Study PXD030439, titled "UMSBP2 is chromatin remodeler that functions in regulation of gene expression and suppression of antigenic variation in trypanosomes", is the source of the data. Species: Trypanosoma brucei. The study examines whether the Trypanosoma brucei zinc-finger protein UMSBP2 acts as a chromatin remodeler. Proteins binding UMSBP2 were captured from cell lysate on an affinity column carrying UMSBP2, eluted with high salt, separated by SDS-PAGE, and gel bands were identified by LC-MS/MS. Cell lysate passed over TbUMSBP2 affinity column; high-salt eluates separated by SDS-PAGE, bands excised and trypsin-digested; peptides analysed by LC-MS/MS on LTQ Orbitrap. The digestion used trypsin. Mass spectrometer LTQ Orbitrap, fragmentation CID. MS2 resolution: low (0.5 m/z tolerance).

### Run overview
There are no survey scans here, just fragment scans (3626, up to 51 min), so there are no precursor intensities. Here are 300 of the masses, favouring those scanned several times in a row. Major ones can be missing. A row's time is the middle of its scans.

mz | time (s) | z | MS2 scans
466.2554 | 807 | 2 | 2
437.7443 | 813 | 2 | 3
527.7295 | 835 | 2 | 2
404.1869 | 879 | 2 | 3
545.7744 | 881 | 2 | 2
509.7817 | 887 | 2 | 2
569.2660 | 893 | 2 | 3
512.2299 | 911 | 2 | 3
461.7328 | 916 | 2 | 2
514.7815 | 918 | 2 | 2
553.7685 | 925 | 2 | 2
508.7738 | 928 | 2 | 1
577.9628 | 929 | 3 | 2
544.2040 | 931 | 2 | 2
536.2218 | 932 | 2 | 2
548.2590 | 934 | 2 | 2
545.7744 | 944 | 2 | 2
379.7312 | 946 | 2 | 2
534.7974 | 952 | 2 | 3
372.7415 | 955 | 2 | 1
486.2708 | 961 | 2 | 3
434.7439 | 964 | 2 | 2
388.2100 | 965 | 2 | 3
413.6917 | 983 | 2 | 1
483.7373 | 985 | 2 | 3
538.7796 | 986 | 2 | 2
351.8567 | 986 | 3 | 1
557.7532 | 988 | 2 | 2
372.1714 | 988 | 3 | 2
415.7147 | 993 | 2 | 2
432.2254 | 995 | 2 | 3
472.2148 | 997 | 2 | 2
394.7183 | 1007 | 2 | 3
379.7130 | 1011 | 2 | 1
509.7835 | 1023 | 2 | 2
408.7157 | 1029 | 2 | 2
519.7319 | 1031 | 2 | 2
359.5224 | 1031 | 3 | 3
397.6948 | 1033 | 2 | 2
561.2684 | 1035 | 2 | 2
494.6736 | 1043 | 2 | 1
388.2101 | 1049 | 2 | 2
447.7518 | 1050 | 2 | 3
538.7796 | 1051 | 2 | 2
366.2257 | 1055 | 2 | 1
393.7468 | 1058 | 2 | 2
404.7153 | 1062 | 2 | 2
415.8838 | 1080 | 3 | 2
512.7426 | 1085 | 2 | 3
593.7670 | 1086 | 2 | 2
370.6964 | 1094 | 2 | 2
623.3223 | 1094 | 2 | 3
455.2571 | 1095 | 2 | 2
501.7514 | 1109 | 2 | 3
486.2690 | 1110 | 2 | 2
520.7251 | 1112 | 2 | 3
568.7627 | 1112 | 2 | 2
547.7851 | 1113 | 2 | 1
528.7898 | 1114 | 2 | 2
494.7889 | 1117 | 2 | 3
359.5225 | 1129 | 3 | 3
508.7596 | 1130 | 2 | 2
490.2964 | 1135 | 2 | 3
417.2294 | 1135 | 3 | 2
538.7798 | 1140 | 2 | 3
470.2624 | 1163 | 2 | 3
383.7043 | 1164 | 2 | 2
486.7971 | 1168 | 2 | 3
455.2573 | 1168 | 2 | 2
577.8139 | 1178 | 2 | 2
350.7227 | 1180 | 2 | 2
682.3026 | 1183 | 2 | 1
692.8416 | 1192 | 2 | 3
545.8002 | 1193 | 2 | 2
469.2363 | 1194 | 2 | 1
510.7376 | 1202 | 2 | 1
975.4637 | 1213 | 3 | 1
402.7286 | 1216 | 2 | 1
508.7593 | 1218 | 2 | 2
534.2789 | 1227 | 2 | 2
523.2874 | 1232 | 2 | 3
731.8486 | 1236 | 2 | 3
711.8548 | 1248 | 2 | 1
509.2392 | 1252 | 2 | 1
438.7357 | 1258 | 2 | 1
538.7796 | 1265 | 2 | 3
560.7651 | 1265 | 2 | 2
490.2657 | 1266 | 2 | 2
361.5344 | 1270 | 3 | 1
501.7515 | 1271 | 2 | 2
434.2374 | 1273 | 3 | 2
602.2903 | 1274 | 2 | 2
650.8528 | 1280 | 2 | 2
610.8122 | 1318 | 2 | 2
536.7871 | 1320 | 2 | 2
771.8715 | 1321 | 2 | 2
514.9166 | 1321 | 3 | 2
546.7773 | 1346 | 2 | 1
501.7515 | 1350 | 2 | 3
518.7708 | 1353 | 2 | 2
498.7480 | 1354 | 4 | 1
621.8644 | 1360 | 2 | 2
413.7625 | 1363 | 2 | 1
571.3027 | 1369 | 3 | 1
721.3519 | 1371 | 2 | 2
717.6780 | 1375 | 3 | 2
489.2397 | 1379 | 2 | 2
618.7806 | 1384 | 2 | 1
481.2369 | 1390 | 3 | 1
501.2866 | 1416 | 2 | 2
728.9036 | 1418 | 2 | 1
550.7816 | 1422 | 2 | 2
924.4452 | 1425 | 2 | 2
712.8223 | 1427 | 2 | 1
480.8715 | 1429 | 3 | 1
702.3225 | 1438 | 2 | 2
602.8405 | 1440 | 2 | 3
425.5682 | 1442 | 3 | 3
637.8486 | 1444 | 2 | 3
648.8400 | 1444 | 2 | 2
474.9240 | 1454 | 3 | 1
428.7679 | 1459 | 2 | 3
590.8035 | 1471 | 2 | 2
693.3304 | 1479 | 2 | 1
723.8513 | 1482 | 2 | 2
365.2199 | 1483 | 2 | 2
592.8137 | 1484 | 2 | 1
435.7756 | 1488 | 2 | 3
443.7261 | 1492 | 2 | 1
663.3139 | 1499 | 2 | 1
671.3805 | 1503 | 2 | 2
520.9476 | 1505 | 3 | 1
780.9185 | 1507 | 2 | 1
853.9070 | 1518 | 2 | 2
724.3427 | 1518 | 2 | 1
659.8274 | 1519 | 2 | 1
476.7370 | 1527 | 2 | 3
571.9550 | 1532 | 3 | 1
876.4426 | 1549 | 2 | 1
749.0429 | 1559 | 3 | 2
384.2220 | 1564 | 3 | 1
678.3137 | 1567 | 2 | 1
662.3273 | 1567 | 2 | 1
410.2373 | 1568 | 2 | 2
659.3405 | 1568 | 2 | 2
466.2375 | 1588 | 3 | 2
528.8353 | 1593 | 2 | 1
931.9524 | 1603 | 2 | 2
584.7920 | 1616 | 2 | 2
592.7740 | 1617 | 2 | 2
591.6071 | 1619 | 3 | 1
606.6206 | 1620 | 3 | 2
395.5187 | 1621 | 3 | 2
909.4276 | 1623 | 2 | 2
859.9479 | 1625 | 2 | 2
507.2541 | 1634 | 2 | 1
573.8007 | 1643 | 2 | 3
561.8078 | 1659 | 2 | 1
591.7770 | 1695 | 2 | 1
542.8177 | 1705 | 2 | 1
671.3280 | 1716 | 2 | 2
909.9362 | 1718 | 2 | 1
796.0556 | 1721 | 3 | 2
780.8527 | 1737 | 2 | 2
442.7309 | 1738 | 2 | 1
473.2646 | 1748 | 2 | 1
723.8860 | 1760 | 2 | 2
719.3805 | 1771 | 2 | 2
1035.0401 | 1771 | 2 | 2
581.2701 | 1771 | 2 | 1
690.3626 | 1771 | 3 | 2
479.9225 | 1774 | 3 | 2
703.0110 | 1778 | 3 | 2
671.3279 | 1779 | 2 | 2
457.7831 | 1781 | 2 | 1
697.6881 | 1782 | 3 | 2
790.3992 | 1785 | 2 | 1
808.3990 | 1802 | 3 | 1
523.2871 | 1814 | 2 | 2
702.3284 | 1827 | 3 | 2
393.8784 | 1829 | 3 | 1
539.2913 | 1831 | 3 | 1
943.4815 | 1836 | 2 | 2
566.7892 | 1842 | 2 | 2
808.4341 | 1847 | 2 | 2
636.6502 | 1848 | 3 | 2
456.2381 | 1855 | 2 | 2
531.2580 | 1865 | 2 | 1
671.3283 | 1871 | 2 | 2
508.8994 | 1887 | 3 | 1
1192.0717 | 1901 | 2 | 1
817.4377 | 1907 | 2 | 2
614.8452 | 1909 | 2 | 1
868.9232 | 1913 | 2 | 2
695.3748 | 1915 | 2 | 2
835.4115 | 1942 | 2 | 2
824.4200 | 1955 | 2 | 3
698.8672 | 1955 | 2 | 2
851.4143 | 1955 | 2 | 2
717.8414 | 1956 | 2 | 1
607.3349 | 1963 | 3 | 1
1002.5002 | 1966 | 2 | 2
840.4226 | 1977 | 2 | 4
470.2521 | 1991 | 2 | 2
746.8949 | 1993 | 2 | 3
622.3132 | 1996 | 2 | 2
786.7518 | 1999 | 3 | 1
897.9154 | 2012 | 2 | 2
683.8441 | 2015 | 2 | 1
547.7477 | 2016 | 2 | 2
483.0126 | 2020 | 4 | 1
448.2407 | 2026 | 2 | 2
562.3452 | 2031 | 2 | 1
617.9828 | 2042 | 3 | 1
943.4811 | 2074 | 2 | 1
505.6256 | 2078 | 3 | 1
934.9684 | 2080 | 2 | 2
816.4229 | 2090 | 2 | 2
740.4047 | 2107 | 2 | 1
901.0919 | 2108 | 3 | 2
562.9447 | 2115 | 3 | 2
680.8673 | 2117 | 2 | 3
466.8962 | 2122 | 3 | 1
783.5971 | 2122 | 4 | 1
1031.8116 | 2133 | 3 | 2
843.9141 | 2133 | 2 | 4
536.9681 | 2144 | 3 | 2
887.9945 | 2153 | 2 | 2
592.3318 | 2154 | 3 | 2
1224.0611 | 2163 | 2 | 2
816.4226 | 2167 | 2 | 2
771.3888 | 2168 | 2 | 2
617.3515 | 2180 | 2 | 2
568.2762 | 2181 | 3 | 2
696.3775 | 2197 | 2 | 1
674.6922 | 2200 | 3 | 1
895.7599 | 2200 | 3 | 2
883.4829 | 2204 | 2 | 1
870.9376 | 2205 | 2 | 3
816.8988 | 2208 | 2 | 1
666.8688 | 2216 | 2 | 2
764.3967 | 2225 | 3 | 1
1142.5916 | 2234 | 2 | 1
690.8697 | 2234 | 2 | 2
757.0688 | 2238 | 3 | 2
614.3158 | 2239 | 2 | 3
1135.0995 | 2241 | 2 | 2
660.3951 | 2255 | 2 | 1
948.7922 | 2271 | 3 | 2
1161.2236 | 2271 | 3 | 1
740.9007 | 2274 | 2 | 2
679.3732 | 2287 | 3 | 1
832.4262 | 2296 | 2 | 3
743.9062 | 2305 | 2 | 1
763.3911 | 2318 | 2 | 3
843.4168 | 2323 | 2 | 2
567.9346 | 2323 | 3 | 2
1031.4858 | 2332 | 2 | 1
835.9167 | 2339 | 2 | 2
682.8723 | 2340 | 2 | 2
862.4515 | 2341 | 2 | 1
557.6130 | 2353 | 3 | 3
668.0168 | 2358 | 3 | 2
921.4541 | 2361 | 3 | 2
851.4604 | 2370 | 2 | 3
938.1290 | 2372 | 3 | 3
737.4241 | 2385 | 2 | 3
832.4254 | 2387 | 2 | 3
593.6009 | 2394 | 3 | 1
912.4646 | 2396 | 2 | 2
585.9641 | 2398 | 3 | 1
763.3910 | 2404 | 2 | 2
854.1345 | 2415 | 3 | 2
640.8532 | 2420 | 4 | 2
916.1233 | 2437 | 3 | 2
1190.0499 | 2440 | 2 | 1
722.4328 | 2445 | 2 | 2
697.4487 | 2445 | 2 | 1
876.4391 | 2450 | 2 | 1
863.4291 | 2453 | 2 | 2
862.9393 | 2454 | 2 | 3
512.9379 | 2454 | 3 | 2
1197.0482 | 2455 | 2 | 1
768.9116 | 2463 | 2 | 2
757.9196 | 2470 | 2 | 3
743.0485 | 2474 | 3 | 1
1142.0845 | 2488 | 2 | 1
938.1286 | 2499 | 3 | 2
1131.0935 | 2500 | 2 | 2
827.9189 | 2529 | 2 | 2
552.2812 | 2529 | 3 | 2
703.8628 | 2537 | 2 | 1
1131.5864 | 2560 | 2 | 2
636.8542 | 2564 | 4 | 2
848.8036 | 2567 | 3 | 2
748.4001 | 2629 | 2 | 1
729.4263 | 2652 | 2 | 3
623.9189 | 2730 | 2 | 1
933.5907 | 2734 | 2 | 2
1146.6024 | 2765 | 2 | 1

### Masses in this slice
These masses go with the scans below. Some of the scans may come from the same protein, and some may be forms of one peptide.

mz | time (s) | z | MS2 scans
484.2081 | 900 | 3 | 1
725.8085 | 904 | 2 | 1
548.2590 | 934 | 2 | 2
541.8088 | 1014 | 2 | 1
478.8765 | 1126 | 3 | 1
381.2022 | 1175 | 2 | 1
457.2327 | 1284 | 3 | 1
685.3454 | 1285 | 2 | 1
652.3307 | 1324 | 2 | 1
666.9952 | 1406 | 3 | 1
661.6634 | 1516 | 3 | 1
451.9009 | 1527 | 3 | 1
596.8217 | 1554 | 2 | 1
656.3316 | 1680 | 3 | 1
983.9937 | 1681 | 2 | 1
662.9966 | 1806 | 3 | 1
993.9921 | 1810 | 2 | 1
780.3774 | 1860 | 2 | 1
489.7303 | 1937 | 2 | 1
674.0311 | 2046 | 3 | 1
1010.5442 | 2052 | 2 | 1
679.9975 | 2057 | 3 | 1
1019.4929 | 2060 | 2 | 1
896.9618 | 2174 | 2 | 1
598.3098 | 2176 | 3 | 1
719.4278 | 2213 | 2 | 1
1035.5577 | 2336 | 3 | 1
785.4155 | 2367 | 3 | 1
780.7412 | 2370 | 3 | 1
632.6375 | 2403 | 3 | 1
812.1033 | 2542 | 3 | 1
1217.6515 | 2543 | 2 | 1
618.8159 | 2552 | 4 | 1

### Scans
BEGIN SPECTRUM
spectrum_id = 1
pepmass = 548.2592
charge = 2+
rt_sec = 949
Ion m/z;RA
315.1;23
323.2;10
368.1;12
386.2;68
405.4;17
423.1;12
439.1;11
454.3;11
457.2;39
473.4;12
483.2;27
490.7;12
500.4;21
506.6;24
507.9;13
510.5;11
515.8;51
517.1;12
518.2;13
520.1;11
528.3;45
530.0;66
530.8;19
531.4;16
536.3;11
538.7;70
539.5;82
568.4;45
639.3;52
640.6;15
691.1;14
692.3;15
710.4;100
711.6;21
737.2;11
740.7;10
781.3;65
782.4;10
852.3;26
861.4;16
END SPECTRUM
Peak identities: {"y4": 405.4, "y5": 568.4, "y6": 639.3, "y7": 710.4, "y8": 781.3, "y9": 852.3, "y11++": 490.7, "b4": 315.1, "b5": 386.2, "b6": 457.2, "b7": 528.3, "b5-H2O": 368.1, "b6-H2O": 439.1, "precursor-H2O++": 539.5, "y7 iso1": 711.6, "y8 iso1": 782.4}
Suggested sequence: DGAAAAAYNSGK (very strong, 99%)

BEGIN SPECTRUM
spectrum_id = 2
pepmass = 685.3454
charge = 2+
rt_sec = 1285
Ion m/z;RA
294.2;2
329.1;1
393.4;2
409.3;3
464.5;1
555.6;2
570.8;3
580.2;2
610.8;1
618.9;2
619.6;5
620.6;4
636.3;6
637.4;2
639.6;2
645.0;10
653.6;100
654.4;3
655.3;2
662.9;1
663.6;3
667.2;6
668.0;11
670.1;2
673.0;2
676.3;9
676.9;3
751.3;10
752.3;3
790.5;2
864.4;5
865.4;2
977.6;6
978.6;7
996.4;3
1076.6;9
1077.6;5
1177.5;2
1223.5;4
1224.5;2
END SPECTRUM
Peak identities: {"y2": 294.2, "y3": 393.4, "b5": 636.3, "b6": 751.3, "b7": 864.4, "b8": 977.6, "b9": 1076.6, "b10": 1223.5, "precursor-H2O++": 676.3, "b5 iso1": 637.4, "b6 iso1": 752.3, "b7 iso1": 865.4, "b9 iso1": 1077.6, "b10 iso1": 1224.5}
Suggested sequence: SYRNDDIIVM[Oxidation]K (very strong, 99%)

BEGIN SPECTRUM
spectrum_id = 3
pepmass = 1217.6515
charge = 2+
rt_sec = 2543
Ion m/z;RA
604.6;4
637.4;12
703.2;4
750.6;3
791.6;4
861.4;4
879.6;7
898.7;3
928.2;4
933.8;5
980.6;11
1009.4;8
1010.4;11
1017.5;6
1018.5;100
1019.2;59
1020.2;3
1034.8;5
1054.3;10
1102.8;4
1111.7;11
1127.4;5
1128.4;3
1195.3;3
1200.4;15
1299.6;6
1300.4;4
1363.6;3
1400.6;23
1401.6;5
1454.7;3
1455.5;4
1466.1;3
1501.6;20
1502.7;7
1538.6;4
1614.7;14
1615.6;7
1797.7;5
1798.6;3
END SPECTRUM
Peak identities: {"y6": 637.4, "y7": 750.6, "y8": 879.6, "y9": 980.6, "y10": 1127.4, "y12": 1299.6, "y13": 1400.6, "y14": 1501.6, "y15": 1614.7, "y19++": 1018.5, "y20++": 1054.3, "y21++": 1111.7, "b14": 1454.7, "b17": 1797.7, "y8-H2O": 861.4, "y19-H2O++": 1009.4, "b10-NH3": 1017.5, "y10 iso1": 1128.4, "y12 iso1": 1300.4, "y13 iso1": 1401.6, "y14 iso1": 1502.7, "y15 iso1": 1615.6, "b17 iso1": 1798.6}
Suggested sequence: LVDAPPNLLTTATFTEIAQGYAK (very strong, 99%)

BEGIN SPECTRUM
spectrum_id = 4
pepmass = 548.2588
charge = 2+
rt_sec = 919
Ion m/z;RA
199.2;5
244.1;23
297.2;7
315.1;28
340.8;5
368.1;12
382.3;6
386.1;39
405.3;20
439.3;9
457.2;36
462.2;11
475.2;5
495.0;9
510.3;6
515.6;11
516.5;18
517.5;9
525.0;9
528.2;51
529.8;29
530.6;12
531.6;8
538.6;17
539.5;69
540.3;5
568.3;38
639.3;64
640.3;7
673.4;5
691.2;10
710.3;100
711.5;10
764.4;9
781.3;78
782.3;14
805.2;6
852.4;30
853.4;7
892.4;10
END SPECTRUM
Same precursor as scan 1. The peaks in common include scan 1's b6, b7, y4, y5, y6, y7, y8 and y9.
Peak identities: {"y4": 405.3, "y5": 568.3, "y6": 639.3, "y7": 710.3, "y8": 781.3, "y9": 852.4, "y10++": 462.2, "b3": 244.1, "b4": 315.1, "b5": 386.1, "b6": 457.2, "b7": 528.2, "b8": 691.2, "b9": 805.2, "b10": 892.4, "y8-NH3": 764.4, "y8-H2O++": 382.3, "b4-H2O": 297.2, "b5-H2O": 368.1, "b7-H2O": 510.3, "b8-H2O": 673.4, "precursor-H2O++": 539.5, "y6 iso1": 640.3, "y7 iso1": 711.5, "y8 iso1": 782.3, "y9 iso1": 853.4}
Suggested sequence: DGAAAAAYNSGK (very strong, 99%)

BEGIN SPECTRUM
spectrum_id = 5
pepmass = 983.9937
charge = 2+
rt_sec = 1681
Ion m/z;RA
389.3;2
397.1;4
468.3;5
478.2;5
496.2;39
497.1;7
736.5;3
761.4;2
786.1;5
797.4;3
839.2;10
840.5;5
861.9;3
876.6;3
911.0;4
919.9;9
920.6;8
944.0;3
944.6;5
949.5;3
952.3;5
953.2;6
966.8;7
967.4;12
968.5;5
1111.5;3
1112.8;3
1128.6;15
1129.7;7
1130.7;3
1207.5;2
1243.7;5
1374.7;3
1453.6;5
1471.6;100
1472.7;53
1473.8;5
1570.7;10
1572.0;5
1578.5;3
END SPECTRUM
Peak identities: {"y3": 389.3, "y7": 761.4, "y11": 1128.6, "y12": 1243.7, "y13": 1374.7, "y14": 1471.6, "y14++": 736.5, "y15": 1570.7, "y15++": 786.1, "y17++": 919.9, "b4": 397.1, "b5": 496.2, "b8": 839.2, "b9": 967.4, "y11-NH3": 1111.5, "b5-H2O": 478.2, "b9-H2O": 949.5, "a5": 468.3, "b5 iso1": 497.1, "b9 iso1": 968.5, "y11 iso1": 1129.7, "y14 iso1": 1472.7}
Suggested sequence: AGHMVPMDQPAAASTIIEK (very strong, 99%)

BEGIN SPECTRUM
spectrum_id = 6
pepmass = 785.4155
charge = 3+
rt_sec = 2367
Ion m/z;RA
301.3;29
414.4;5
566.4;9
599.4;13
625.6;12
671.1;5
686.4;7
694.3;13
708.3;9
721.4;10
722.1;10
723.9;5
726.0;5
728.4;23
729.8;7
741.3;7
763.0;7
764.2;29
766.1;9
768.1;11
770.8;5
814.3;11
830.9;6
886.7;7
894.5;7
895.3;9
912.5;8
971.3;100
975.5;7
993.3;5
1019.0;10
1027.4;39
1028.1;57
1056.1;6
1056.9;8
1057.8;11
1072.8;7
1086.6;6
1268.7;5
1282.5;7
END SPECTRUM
Peak identities: {"y3": 301.3, "y4": 414.4, "y6": 599.4, "y7": 728.4, "y9": 912.5, "y15++": 830.9, "y16++": 895.3, "y18++": 993.3, "y19++": 1056.9, "b5": 566.4, "b14++": 814.3, "b17++": 971.3, "b18++": 1027.4, "b19++": 1056.1, "y12-H2O": 1268.7, "b12++ or y13-H2O++": 722.1}
Suggested sequence: LQQPVQLSC[Propionamide]TLC[Carbamidomethyl]LAENAIGPK (moderate, 70%)

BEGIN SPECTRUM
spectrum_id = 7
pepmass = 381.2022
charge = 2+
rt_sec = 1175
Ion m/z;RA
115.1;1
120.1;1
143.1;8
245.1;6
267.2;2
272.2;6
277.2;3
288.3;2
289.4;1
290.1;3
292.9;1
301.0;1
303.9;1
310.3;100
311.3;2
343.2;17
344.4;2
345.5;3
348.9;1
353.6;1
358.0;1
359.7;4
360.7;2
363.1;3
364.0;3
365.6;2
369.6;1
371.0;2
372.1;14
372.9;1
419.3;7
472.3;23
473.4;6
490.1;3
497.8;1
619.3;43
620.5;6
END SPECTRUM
Peak identities: {"y3": 343.2, "y4": 472.3, "y5": 619.3, "y5++": 310.3, "b2": 143.1, "b3": 290.1, "b4": 419.3, "precursor-H2O++": 372.1, "y4 iso1": 473.4, "y5 iso1": 620.5}
Suggested sequence: AAFEAPR (very strong, 99%)

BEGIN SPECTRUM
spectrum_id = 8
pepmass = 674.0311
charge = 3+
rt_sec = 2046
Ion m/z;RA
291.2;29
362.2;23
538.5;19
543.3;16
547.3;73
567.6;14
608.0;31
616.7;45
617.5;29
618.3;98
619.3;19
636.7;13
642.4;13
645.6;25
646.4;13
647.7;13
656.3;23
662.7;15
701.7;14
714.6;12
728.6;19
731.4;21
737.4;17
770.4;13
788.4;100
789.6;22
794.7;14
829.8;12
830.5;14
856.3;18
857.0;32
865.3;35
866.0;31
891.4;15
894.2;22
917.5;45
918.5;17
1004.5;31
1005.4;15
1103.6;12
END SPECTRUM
Peak identities: {"y3": 291.2, "y4": 362.2, "y6": 547.3, "y7": 618.3, "y8": 731.4, "y9": 788.4, "y10": 917.5, "b9": 891.4, "b10": 1004.5, "b11": 1103.6, "b12++": 616.7, "b13++": 645.6, "b15++": 737.4, "b16++": 794.7, "b18++": 865.3, "b19++": 894.2, "y9-H2O": 770.4, "b11-H2O++": 543.3, "b12-H2O++": 608.0, "b15-H2O++": 728.6, "y7 iso1": 619.3, "y9 iso1": 789.6, "y10 iso1": 918.5, "b10 iso1": 1005.4}
Suggested sequence: VKEGGTYGVLVEGLANAAGSK (very strong, 99%)

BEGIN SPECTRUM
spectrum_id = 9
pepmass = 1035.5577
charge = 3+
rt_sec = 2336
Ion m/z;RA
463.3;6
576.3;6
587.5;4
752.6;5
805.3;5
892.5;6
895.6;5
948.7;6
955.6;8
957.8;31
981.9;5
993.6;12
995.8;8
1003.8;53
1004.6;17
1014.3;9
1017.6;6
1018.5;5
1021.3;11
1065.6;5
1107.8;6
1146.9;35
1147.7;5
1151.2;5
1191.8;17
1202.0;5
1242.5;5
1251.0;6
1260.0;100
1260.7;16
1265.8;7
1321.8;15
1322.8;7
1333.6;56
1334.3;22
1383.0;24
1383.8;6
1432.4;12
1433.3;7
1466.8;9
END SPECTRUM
Peak identities: {"y3": 463.3, "y4": 576.3, "y6": 805.3, "y8": 993.6, "y17++": 957.8, "y18++": 1014.3, "y21++": 1146.9, "y23++": 1260.0, "y24++": 1333.6, "y25++": 1383.0, "y26++": 1432.4, "b5": 587.5, "b11": 1191.8, "b19++": 1021.3, "b25++": 1321.8, "y17-H2O++": 948.7}
Suggested sequence: LQVVFPEPPAIPPKDLEAVATSTQLC[Carbamidomethyl]QR (strong, 90%)

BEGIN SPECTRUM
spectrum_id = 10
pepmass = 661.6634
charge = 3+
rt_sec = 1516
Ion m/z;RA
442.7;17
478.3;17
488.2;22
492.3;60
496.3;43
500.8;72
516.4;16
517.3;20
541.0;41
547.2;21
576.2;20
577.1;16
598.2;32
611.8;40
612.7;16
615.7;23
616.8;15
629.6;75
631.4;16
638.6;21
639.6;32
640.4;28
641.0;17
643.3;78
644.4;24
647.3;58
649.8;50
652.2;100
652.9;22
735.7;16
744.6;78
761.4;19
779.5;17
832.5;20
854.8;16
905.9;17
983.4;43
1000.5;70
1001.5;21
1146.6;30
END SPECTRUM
Relative to scan 5, the neutral mass is about 16.00 Da heavier. Shared peaks include that scan's b5 and y7. Moved by the same mass, divided by the ion's charge: scan 5's b9 to 983.4, y14++ to 744.6.
Peak identities: {"y7": 761.4, "y8": 832.5, "y10": 1000.5, "y10++": 500.8, "y14++": 744.6, "b5": 496.3, "b9": 983.4, "b9++": 492.3, "b10++": 541.0, "b11++": 576.2, "b12++": 611.8, "b13++": 647.3, "b17++": 854.8, "b5-H2O": 478.3, "y10 iso1": 1001.5}
Suggested sequence: AGHMVPM[Oxidation]DQPAAASTIIEK (strong, 85%)

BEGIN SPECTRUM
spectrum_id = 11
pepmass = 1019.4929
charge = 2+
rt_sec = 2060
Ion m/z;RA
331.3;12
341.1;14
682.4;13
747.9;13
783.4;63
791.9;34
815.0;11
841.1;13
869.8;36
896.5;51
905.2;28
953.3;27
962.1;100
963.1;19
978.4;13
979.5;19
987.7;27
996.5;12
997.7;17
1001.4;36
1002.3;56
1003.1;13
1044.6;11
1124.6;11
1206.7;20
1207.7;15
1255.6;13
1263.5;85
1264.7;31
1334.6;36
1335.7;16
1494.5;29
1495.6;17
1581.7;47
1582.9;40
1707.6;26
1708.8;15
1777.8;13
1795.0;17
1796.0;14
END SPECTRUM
Peak identities: {"y3": 331.3, "y6": 682.4, "y7": 783.4, "y8": 896.5, "y10": 1206.7, "y11": 1263.5, "y12": 1334.6, "y13": 1494.5, "y13++": 747.9, "y14": 1581.7, "y15++": 841.1, "y16++": 869.8, "y17++": 905.2, "y18++": 962.1, "b12": 1255.6, "b16": 1707.6, "b4-NH3": 341.1, "b10-NH3": 978.4, "b17-NH3": 1777.8, "y10 iso1": 1207.7, "y11 iso1": 1264.7, "y12 iso1": 1335.7, "y13 iso1": 1495.6, "b16 iso1": 1708.8}
Suggested sequence: DNAGVSC[Carbamidomethyl]AGYFITTHLSPK (very strong, 99%)

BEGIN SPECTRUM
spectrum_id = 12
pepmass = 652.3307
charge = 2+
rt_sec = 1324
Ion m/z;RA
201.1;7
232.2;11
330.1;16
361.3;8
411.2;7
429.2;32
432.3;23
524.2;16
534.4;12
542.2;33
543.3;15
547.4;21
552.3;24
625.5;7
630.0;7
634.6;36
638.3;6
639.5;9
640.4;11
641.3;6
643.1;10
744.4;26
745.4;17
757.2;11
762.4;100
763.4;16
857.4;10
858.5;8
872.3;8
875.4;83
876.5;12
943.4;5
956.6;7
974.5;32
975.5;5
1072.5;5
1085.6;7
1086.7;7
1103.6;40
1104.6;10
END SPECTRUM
Peak identities: {"y2": 232.2, "y3": 361.3, "y4": 432.3, "y5": 547.4, "y7": 762.4, "y8": 875.4, "y9": 974.5, "y10": 1103.6, "y10++": 552.3, "b2": 201.1, "b3": 330.1, "b4": 429.2, "b5": 542.2, "b8": 872.3, "b9": 943.4, "b10": 1072.5, "y7-H2O": 744.4, "y8-H2O": 857.4, "y9-H2O": 956.6, "y10-H2O": 1085.6, "y10-NH3": 1086.7, "b4-H2O": 411.2, "b5-H2O": 524.2, "b6-H2O": 638.3, "precursor-H2O++": 643.1, "b5 iso1": 543.3, "y7-H2O iso1": 745.4, "y7 iso1": 763.4, "y8 iso1": 876.5, "y9 iso1": 975.5, "y10 iso1": 1104.6}
Suggested sequence: TVEVINTDAEGR (very strong, 99%)

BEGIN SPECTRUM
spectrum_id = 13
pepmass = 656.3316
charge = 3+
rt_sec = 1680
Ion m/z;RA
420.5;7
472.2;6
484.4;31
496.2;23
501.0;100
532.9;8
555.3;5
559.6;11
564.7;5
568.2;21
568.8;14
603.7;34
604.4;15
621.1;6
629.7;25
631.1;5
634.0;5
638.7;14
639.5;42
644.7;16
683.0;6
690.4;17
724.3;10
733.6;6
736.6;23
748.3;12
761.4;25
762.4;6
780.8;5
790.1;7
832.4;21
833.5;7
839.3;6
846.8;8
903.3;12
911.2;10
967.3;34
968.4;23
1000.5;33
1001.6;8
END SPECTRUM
The same neutral mass as scan 5, in a different charge state and at about the same time. The peaks in common include that scan's b5, b8, b9, y7 and y14++.
Peak identities: {"y6": 690.4, "y7": 761.4, "y8": 832.4, "y9": 903.3, "y10": 1000.5, "y10++": 501.0, "y11++": 564.7, "y14++": 736.6, "b5": 496.2, "b7": 724.3, "b8": 839.3, "b9": 967.3, "b9++": 484.4, "b10++": 532.9, "b11++": 568.2, "b12++": 603.7, "b13++": 639.5, "b14++": 683.0, "b15++": 733.6, "b16++": 790.1, "b17++": 846.8, "b18++ or y17-H2O++": 911.2, "y7 iso1": 762.4, "y8 iso1": 833.5, "b9 iso1": 968.4, "y10 iso1": 1001.6}
Suggested sequence: AGHMVPMDQPAAASTIIEK (very strong, 99%)

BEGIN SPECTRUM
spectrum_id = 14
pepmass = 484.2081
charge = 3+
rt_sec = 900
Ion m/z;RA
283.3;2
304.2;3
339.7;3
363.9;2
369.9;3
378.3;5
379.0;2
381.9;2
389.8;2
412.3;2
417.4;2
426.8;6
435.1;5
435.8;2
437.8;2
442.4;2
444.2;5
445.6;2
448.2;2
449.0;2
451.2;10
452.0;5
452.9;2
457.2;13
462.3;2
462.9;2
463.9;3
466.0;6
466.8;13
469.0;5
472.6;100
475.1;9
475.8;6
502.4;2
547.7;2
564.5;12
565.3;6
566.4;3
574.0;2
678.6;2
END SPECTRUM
Peak identities: {"y2": 304.2, "y3": 451.2, "y4": 564.5, "y7++": 463.9, "b8++": 444.2}
Suggested sequence: SNHADM[Oxidation]TNLM[Oxidation]ER (very strong, 99%)

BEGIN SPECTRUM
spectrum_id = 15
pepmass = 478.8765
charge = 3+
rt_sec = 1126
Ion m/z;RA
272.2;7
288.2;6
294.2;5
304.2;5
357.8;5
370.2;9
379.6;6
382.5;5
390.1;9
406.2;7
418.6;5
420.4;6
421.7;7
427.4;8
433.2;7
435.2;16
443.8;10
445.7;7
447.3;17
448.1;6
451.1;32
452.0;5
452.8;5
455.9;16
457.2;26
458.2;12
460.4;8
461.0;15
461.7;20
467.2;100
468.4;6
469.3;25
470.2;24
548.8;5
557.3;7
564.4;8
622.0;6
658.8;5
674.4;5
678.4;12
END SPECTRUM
Against scan 14, this peptide measures about 15.99 Da lighter. Shared peaks include that scan's y2, y3 and y4. Moved by the same mass, divided by the ion's charge: scan 14's y7++ to 455.9.
Peak identities: {"y2": 304.2, "y3": 451.1, "y4": 564.4, "y5": 678.4, "y6++": 390.1, "y7++": 455.9, "y9++": 548.8, "y11++": 674.4, "y3-H2O": 433.2, "b7-H2O++": 370.2, "y3 iso1": 452.0}
Suggested sequence: SNHADMTNLM[Oxidation]ER (very strong, 98%)

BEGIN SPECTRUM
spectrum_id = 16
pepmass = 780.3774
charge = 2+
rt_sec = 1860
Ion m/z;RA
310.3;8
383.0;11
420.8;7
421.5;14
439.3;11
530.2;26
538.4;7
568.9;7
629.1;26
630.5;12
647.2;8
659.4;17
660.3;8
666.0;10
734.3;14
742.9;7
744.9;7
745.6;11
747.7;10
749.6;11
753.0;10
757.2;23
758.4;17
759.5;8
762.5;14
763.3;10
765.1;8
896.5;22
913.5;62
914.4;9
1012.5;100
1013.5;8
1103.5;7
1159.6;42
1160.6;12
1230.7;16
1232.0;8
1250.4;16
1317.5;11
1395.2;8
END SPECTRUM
Peak identities: {"y2": 310.3, "y3": 439.3, "y4": 538.4, "y7": 913.5, "y8": 1012.5, "y9": 1159.6, "y10": 1230.7, "y11": 1317.5, "y11++": 659.4, "b6": 647.2, "b11": 1250.4, "y7-NH3": 896.5, "b5-H2O": 530.2, "b10-H2O": 1103.5, "y7 iso1": 914.4, "y8 iso1": 1013.5, "y9 iso1": 1160.6}
Suggested sequence: ELSAFVQSC[Carbamidomethyl]VEYK (very strong, 99%)

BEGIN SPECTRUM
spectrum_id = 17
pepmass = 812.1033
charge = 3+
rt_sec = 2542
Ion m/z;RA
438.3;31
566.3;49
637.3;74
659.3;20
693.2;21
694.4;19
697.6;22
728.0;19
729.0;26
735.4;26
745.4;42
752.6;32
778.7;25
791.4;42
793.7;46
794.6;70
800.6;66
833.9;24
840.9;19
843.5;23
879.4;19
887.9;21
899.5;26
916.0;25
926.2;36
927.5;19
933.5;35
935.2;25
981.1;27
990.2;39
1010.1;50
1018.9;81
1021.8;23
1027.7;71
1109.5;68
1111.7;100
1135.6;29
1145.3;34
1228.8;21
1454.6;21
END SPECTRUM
Same neutral mass as scan 3, at another charge and at about the same time. The peaks in common include scan 3's b14, y6, y8 and y21++.
Peak identities: {"y4": 438.3, "y5": 566.3, "y6": 637.3, "y8": 879.4, "y21++": 1111.7, "b9": 933.5, "b11": 1135.6, "b14": 1454.6, "b14++": 728.0, "b15++": 778.7, "b17++": 899.5, "b18++": 935.2, "b20++": 1027.7, "b16-H2O++": 833.9, "b18-H2O++": 926.2, "b19-H2O++": 990.2, "b21++ or y10-H2O": 1109.5}
Suggested sequence: LVDAPPNLLTTATFTEIAQGYAK (strong, 90%)

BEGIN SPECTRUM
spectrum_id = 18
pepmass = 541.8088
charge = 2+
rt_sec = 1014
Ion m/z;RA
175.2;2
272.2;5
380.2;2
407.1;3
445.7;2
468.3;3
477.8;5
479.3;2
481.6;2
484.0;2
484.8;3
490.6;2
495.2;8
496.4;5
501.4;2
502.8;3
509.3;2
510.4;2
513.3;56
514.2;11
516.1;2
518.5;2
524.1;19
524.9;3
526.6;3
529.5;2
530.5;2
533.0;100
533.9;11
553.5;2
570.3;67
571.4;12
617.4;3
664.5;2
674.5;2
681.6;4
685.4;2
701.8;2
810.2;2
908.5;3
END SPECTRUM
Peak identities: {"y5": 570.3, "y6": 685.4, "y8++": 477.8, "b4": 513.3, "b8": 908.5, "b3-H2O": 380.2, "b4-H2O": 495.2, "precursor-H2O++": 533.0, "b4 iso1": 514.2, "y5 iso1": 571.4}
Suggested sequence: QLRDPAVQR (strong, 85%)

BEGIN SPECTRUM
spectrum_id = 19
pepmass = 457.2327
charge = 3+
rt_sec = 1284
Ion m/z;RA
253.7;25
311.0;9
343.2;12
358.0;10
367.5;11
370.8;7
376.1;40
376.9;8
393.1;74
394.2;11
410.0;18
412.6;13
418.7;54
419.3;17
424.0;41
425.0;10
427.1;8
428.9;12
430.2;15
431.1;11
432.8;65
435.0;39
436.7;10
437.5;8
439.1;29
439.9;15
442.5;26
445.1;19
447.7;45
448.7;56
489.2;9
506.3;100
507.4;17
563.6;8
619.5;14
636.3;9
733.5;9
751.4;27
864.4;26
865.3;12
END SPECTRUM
Same neutral mass as scan 2, in a different charge state and at about the same time. Shared peaks include that scan's b5, b6, b7 and y3.
Peak identities: {"y3": 393.1, "y4": 506.3, "y4++": 253.7, "y5": 619.5, "b5": 636.3, "b6": 751.4, "b6++": 376.1, "b7": 864.4, "b7++": 432.8, "b8++": 489.2, "b7-H2O++": 424.0, "y3 iso1": 394.2, "y4 iso1": 507.4, "b7 iso1": 865.3}
Suggested sequence: SYRNDDIIVM[Oxidation]K (very strong, 99%)

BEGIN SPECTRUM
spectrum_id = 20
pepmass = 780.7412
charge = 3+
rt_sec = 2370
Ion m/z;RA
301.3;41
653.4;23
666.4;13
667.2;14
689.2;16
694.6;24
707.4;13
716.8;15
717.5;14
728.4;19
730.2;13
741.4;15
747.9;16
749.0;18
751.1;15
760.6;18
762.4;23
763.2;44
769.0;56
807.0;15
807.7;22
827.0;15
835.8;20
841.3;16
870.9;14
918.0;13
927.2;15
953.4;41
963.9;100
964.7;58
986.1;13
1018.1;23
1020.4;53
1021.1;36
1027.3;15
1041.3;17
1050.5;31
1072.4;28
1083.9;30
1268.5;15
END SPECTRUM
Peak identities: {"y3": 301.3, "y7": 728.4, "y10": 1072.4, "y18++": 986.1, "y19++": 1050.5, "b6": 694.6, "b11": 1268.5, "b14++": 807.0, "b17++": 963.9, "b18++": 1020.4, "y19-H2O++": 1041.3, "b13-H2O++": 762.4, "a6": 666.4}
Suggested sequence: LQQPVQLSC[Carbamidomethyl]TLC[Carbamidomethyl]LAENAIGPK (strong, 90%)

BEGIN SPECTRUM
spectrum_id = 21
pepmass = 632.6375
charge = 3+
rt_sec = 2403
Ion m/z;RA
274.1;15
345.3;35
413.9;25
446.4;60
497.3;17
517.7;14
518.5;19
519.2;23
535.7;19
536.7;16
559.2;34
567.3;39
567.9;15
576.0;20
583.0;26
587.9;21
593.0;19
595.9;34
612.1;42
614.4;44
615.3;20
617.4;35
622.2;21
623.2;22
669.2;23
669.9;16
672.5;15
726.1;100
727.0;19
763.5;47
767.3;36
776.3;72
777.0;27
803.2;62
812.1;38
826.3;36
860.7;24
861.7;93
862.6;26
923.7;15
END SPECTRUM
Peak identities: {"y2": 274.1, "y3": 345.3, "y4": 446.4, "y5": 559.2, "y7": 763.5, "y8": 923.7, "y9++": 535.7, "b9": 826.3, "b9++": 413.9, "b11++": 567.3, "b12++": 595.9, "b13++": 669.2, "b14++": 726.1, "b15++": 776.3, "b16++": 812.1, "b17++": 861.7}
Suggested sequence: HDM[Oxidation]GGAAAVFC[Carbamidomethyl]GFLTAVR (very strong, 99%)

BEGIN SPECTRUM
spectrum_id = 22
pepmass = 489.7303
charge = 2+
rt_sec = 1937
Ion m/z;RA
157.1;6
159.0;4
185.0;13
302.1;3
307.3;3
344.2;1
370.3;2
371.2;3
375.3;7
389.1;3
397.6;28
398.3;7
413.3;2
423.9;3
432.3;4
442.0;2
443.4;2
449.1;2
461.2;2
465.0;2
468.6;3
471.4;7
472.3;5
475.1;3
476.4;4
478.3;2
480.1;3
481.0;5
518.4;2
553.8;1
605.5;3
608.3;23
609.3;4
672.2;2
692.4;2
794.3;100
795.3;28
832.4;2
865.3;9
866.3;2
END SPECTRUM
Peak identities: {"y2": 307.3, "y4": 608.3, "y5": 794.3, "y5++": 397.6, "y6": 865.3, "b2": 185.0, "b3": 371.2, "b6": 832.4, "a2": 157.1, "W immonium": 159.0, "y4 iso1": 609.3, "y5 iso1": 795.3, "y6 iso1": 866.3}
Suggested sequence: LAWDWC[Carbamidomethyl]K (very strong, 99%)

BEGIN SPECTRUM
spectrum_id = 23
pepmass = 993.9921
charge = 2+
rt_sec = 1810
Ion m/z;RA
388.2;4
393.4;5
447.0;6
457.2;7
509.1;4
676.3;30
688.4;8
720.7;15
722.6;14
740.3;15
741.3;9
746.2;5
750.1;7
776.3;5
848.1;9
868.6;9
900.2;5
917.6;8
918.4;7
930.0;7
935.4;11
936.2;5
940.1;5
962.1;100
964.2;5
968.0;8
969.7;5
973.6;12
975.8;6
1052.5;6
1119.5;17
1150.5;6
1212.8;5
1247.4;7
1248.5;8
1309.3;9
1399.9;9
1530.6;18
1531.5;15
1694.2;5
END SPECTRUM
Peak identities: {"y3": 457.2, "y6": 740.3, "y9": 1052.5, "y13++": 720.7, "b9": 935.4, "b11": 1119.5, "b15": 1530.6, "b9 iso1": 936.2, "b15 iso1": 1531.5}
Suggested sequence: GIVYDC[Carbamidomethyl]GGLALKPADYM[Oxidation]K (strong, 90%)

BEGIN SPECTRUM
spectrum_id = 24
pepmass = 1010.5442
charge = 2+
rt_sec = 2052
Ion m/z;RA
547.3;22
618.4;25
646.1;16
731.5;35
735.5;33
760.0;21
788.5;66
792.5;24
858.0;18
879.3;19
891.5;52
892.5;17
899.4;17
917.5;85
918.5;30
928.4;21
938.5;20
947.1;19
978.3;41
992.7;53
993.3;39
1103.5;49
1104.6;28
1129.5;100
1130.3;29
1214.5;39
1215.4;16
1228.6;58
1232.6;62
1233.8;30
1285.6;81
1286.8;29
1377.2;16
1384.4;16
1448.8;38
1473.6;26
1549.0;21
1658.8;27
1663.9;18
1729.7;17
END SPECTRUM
Same neutral mass as scan 8, in a different charge state and at about the same time. Shared peaks include that scan's b9, b11, y6, y7, y8, y9 and y10.
Peak identities: {"y6": 547.3, "y7": 618.4, "y8": 731.5, "y9": 788.5, "y10": 917.5, "y12": 1129.5, "y13": 1228.6, "y14": 1285.6, "y15": 1448.8, "y18": 1663.9, "b7": 735.5, "b8": 792.5, "b9": 891.5, "b11": 1103.5, "b12": 1232.6, "b15": 1473.6, "b17": 1658.8, "b18": 1729.7, "y10-H2O": 899.4, "b9 iso1": 892.5, "y10 iso1": 918.5, "b11 iso1": 1104.6, "y12 iso1": 1130.3, "b12 iso1": 1233.8, "y14 iso1": 1286.8}
Suggested sequence: VKEGGTYGVLVEGLANAAGSK (very strong, 99%)

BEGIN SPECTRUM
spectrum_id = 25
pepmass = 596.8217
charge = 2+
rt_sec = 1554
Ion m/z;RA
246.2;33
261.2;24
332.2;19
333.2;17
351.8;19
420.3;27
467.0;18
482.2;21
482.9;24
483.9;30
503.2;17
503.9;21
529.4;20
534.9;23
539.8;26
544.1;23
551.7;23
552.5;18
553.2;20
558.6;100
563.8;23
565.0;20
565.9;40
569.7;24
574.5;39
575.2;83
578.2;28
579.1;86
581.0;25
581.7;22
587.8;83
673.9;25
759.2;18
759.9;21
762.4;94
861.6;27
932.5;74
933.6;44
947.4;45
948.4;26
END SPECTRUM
Peak identities: {"y2": 246.2, "y4": 420.3, "y7": 762.4, "y8": 861.6, "y9": 932.5, "y9++": 467.0, "b2": 261.2, "b3": 332.2, "b9": 947.4, "precursor-H2O++": 587.8, "y9 iso1": 933.6, "b9 iso1": 948.4}
Suggested sequence: FIAVQDVSSAR (very strong, 99%)

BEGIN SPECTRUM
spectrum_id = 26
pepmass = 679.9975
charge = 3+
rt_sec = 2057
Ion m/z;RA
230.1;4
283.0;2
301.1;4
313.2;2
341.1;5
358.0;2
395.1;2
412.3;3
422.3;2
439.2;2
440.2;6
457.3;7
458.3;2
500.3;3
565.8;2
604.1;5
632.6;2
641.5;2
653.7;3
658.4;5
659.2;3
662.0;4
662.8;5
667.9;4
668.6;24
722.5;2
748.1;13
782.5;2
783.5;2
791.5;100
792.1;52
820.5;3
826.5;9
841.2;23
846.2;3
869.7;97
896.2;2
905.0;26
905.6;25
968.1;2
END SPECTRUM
Same neutral mass as scan 11, in a different charge state and at about the same time. Shared peaks include scan 11's y7, y13++, y15++, y16++ and y17++.
Peak identities: {"y7": 783.5, "y11++": 632.6, "y12++": 667.9, "y13++": 748.1, "y14++": 791.5, "y15++": 841.2, "y16++": 869.7, "y17++": 905.0, "b2": 230.1, "b3": 301.1, "b4": 358.0, "b5": 457.3, "b4-NH3": 341.1, "b5 iso1": 458.3}
Suggested sequence: DNAGVSC[Carbamidomethyl]AGYFITTHLSPK (very strong, 99%)

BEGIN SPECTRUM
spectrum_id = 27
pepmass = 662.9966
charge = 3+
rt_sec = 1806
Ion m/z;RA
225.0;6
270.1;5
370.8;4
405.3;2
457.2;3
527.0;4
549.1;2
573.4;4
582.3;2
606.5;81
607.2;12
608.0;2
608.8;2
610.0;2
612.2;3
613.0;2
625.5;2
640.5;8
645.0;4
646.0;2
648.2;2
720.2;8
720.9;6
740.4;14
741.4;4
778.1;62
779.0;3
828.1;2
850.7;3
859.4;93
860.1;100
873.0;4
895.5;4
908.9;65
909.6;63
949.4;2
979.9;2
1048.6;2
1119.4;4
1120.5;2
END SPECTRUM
Same neutral mass as scan 23, at another charge and at about the same time. Recurring here: scan 23's b11, y3, y6 and y13++.
Peak identities: {"y3": 457.2, "y6": 740.4, "y6++": 370.8, "y9++": 527.0, "y12++": 640.5, "y13++": 720.2, "y14++": 778.1, "y15++": 859.4, "y15+++": 573.4, "y16++": 908.9, "y16+++": 606.5, "b3": 270.1, "b11": 1119.4, "y6 iso1": 741.4, "b11 iso1": 1120.5}
Suggested sequence: GIVYDC[Carbamidomethyl]GGLALKPADYM[Oxidation]K (very strong, 99%)

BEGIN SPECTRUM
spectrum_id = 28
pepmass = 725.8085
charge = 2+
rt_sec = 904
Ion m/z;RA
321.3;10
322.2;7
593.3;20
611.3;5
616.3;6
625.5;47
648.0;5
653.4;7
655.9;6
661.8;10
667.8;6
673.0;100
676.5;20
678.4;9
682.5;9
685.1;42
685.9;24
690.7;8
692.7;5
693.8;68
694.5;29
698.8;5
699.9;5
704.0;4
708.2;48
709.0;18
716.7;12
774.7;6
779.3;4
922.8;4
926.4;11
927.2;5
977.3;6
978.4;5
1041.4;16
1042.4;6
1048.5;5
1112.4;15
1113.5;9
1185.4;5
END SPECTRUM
Peak identities: {"y5": 678.4, "y6": 779.3, "y7": 926.4, "y8": 1041.4, "y9": 1112.4, "y10++": 625.5, "y11++": 682.5, "y10-H2O++": 616.3, "b3-H2O": 321.3, "precursor-H2O++": 716.7, "y7 iso1": 927.2, "y8 iso1": 1042.4, "y9 iso1": 1113.5}
Suggested sequence: SNHADM[Oxidation]TNLM[Oxidation]ER (very strong, 99%)

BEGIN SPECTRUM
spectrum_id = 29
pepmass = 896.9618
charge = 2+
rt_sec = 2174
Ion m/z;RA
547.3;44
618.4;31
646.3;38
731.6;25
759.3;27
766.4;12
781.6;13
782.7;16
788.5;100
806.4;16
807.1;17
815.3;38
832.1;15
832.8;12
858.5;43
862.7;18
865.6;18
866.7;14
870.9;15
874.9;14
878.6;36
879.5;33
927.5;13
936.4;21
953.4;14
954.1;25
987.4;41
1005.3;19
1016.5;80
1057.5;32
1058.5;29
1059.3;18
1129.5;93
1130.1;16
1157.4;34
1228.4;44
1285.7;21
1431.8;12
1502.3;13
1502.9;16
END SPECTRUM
Compared with scan 8, the neutral mass is about 227.16 Da lighter. The peaks in common include scan 8's y6, y7, y8 and y9.
Peak identities: {"y6": 547.3, "y7": 618.4, "y8": 731.6, "y9": 788.5, "y11": 1016.5, "y12": 1129.5, "y14": 1285.7, "y18++": 832.8, "b10": 1005.3, "b16": 1502.9, "b7-H2O": 646.3, "b8-H2O": 759.3, "b9-H2O": 858.5, "b10-H2O": 987.4, "b15 or y15-NH3": 1431.8}
Suggested sequence: EGGTYGVLVEGLANAAGSK (very strong, 99%)

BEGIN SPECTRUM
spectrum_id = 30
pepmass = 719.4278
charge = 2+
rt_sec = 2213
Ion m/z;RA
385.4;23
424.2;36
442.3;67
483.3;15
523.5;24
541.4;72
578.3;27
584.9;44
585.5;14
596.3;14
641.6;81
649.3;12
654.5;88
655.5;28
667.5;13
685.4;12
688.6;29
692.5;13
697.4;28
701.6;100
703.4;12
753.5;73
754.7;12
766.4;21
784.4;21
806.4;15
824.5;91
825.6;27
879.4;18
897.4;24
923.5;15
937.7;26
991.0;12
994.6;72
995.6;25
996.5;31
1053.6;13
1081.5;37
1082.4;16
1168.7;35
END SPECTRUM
Peak identities: {"y3": 385.4, "y4": 442.3, "y5": 541.4, "y6": 654.5, "y7": 753.5, "y8": 824.5, "y9": 937.7, "y10": 994.6, "y11": 1081.5, "y12": 1168.7, "y12++": 584.9, "y13++": 641.6, "b8": 685.4, "b9": 784.4, "b11": 996.5, "b12": 1053.6, "b6-H2O": 483.3, "b7-H2O": 596.3, "b8-H2O": 667.5, "y6 iso1": 655.5, "y7 iso1": 754.7, "y8 iso1": 825.6, "y10 iso1": 995.6, "y11 iso1": 1082.4}
Suggested sequence: GVLSSGLAVLVGTHK (very strong, 99%)

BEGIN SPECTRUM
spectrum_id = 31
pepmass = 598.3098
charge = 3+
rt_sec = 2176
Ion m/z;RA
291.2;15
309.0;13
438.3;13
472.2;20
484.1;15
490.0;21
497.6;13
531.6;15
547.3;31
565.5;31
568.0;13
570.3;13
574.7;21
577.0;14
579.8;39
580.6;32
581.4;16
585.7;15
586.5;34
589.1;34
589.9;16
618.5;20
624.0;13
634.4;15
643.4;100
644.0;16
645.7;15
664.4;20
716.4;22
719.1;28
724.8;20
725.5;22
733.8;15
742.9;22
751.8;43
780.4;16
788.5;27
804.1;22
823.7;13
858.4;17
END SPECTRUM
The same neutral mass as scan 29, at another charge and at about the same time. Recurring here: that scan's y6, y7 and y9.
Peak identities: {"y3": 291.2, "y6": 547.3, "y7": 618.5, "y9": 788.5, "y12++": 565.5, "y14++": 643.4, "y17++": 804.1, "b7": 664.4, "b13++": 624.0, "b16++": 751.8, "b17++": 780.4}
Suggested sequence: EGGTYGVLVEGLANAAGSK (very strong, 99%)

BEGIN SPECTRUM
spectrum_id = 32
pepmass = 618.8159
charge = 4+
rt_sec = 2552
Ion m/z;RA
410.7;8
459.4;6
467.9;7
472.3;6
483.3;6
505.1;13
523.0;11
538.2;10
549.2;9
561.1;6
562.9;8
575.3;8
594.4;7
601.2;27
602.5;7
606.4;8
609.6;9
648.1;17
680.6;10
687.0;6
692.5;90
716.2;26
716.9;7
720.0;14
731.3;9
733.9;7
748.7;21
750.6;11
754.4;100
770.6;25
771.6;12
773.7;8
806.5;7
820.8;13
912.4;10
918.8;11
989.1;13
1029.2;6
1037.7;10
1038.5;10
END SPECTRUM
Peak identities: {"y7": 750.6, "y8++": 459.4, "y13++": 720.0, "y14++": 770.6, "y18++": 989.1, "b17++": 918.8, "y5-NH3": 549.2, "b6-H2O": 575.3, "y19++ or b20-H2O++": 1037.7}
Suggested sequence: LVDAPPNLLTTATFTEIAQGYAK + a calcium ion in place of two protons (+37.947 Da) (site open) (weak, 40%)

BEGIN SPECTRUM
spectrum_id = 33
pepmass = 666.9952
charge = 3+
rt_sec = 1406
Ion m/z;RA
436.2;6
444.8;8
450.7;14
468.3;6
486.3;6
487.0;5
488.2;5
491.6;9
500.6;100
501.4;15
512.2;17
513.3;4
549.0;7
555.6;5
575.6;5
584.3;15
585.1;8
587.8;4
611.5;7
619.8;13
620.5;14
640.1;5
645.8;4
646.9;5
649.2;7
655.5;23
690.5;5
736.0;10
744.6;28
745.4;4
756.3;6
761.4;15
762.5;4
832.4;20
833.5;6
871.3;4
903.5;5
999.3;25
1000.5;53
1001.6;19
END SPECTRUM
Relative to scan 10, this peptide measures about 16.00 Da heavier. The peaks in common include scan 10's y7, y8, y10 and y14++. Moved by the same mass, divided by the ion's charge: that scan's b5 to 512.2, b9 to 999.3, b11++ to 584.3, b12++ to 619.8, b13++ to 655.5.
Peak identities: {"y7": 761.4, "y8": 832.4, "y9": 903.5, "y10": 1000.5, "y14++": 744.6, "b5": 512.2, "b7": 756.3, "b8": 871.3, "b8++": 436.2, "b9": 999.3, "b11++": 584.3, "b12++": 619.8, "b13++": 655.5, "y10++ or b9++": 500.6, "b5 iso1": 513.3, "y7 iso1": 762.5, "y8 iso1": 833.5, "y10 iso1": 1001.6}
Suggested sequence: AGHM[Oxidation]VPM[Oxidation]DQPAAASTIIEK (strong, 90%)

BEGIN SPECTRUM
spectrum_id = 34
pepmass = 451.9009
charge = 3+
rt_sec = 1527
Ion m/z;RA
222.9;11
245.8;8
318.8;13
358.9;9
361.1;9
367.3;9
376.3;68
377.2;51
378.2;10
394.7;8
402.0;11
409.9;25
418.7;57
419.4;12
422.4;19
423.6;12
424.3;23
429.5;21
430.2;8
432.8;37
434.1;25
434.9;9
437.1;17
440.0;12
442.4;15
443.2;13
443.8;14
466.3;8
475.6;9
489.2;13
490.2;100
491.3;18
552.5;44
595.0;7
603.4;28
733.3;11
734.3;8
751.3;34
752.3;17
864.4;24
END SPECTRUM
Against scan 19, this peptide measures about 16.00 Da lighter. Shared peaks include scan 19's b6, b6++, b7, b7++ and b8++. Shifted by that mass, divided by the ion's charge: scan 19's y4 to 490.2, y4++ to 245.8, y5 to 603.4.
Peak identities: {"y4": 490.2, "y4++": 245.8, "y5": 603.4, "y9++": 552.5, "b5++": 318.8, "b6": 751.3, "b6++": 376.3, "b7": 864.4, "b7++": 432.8, "b8++": 489.2, "b6-H2O++": 367.3, "y4 iso1": 491.3, "b6 iso1": 752.3}
Suggested sequence: SYRNDDIIVMK (very strong, 99%)

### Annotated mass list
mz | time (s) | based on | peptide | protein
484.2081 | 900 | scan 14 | SNHADM[Oxidation]TNLM[Oxidation]ER | Aminopeptidase, putative (Q385B0)
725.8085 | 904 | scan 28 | SNHADM[Oxidation]TNLM[Oxidation]ER | Aminopeptidase, putative (Q385B0)
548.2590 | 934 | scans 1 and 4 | DGAAAAAYNSGK | Aminopeptidase, putative (Q385B0)
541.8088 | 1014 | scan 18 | QLRDPAVQR | Aminopeptidase, putative (Q385B0)
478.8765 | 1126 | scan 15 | SNHADMTNLM[Oxidation]ER | Aminopeptidase, putative (Q385B0)
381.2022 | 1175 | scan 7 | AAFEAPR | Aminopeptidase, putative (Q385B0)
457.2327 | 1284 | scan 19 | SYRNDDIIVM[Oxidation]K | Aminopeptidase, putative (Q385B0)
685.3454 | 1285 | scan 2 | SYRNDDIIVM[Oxidation]K | Aminopeptidase, putative (Q385B0)
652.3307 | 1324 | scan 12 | TVEVINTDAEGR | Aminopeptidase, putative (Q385B0)
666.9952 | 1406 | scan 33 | AGHM[Oxidation]VPM[Oxidation]DQPAAASTIIEK | Carboxypeptidase (Q38CD5)
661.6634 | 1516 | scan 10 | AGHMVPM[Oxidation]DQPAAASTIIEK | Carboxypeptidase (Q38CD5)
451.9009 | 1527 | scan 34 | SYRNDDIIVMK | Aminopeptidase, putative (Q385B0)
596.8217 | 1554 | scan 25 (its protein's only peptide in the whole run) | FIAVQDVSSAR | Uncharacterized protein (Q389L8) (rests on one peptide)
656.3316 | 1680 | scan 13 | AGHMVPMDQPAAASTIIEK | Carboxypeptidase (Q38CD5)
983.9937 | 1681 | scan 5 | AGHMVPMDQPAAASTIIEK | Carboxypeptidase (Q38CD5)
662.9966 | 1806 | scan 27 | GIVYDC[Carbamidomethyl]GGLALKPADYM[Oxidation]K | Aminopeptidase, putative (Q385B0)
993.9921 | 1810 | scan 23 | GIVYDC[Carbamidomethyl]GGLALKPADYM[Oxidation]K | Aminopeptidase, putative (Q385B0)
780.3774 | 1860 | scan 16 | ELSAFVQSC[Carbamidomethyl]VEYK | Aminopeptidase, putative (Q385B0)
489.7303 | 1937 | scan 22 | LAWDWC[Carbamidomethyl]K | Carboxypeptidase (Q38CD5)
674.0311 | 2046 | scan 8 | VKEGGTYGVLVEGLANAAGSK | Aminopeptidase, putative (Q385B0)
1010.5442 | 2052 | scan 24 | VKEGGTYGVLVEGLANAAGSK | Aminopeptidase, putative (Q385B0)
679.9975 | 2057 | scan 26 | DNAGVSC[Carbamidomethyl]AGYFITTHLSPK | Aminopeptidase, putative (Q385B0)
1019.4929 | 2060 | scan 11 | DNAGVSC[Carbamidomethyl]AGYFITTHLSPK | Aminopeptidase, putative (Q385B0)
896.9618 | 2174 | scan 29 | EGGTYGVLVEGLANAAGSK | Aminopeptidase, putative (Q385B0)
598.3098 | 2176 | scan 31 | EGGTYGVLVEGLANAAGSK | Aminopeptidase, putative (Q385B0)
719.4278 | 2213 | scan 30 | GVLSSGLAVLVGTHK | Aminopeptidase, putative (Q385B0)
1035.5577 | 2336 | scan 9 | LQVVFPEPPAIPPKDLEAVATSTQLC[Carbamidomethyl]QR | Aminopeptidase, putative (Q385B0)
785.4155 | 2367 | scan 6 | LQQPVQLSC[Propionamide]TLC[Carbamidomethyl]LAENAIGPK (uncertain) | Aminopeptidase, putative (Q385B0), if the peptide is right
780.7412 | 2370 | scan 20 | LQQPVQLSC[Carbamidomethyl]TLC[Carbamidomethyl]LAENAIGPK | Aminopeptidase, putative (Q385B0)
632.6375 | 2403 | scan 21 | HDM[Oxidation]GGAAAVFC[Carbamidomethyl]GFLTAVR | Aminopeptidase, putative (Q385B0)
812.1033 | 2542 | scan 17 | LVDAPPNLLTTATFTEIAQGYAK | Aminopeptidase, putative (Q385B0)
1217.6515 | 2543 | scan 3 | LVDAPPNLLTTATFTEIAQGYAK | Aminopeptidase, putative (Q385B0)
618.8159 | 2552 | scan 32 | LVDAPPNLLTTATFTEIAQGYAK and a calcium ion in place of two protons (+37.947 Da), position not fixed by the fragments (only a guess) | Aminopeptidase, putative (Q385B0), if the peptide is right

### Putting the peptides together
- Scans 1, 2, 3, 4, 7, 8, 9, 11, 12, 14, 15, 16, 17, 18, 19, 20, 21, 23, 24, 26, 27, 28, 29, 30, 31 and 34: 16 peptides of Aminopeptidase, putative (Tb11.02.4440, Q385B0). These scans cover residues 11-23, 40-63, 78-98, 169-180, 184-234, 262-268, 290-307, 311-360, 364-375, 455-466 and 468-486 of its 521 residues. Scans 6 and 32 may belong here too.
- Scans 5, 10, 13, 22 and 33: 2 peptides of Carboxypeptidase (Tb10.70.7080, Q38CD5). These scans cover residues 231-237 and 440-458 of its 466 residues.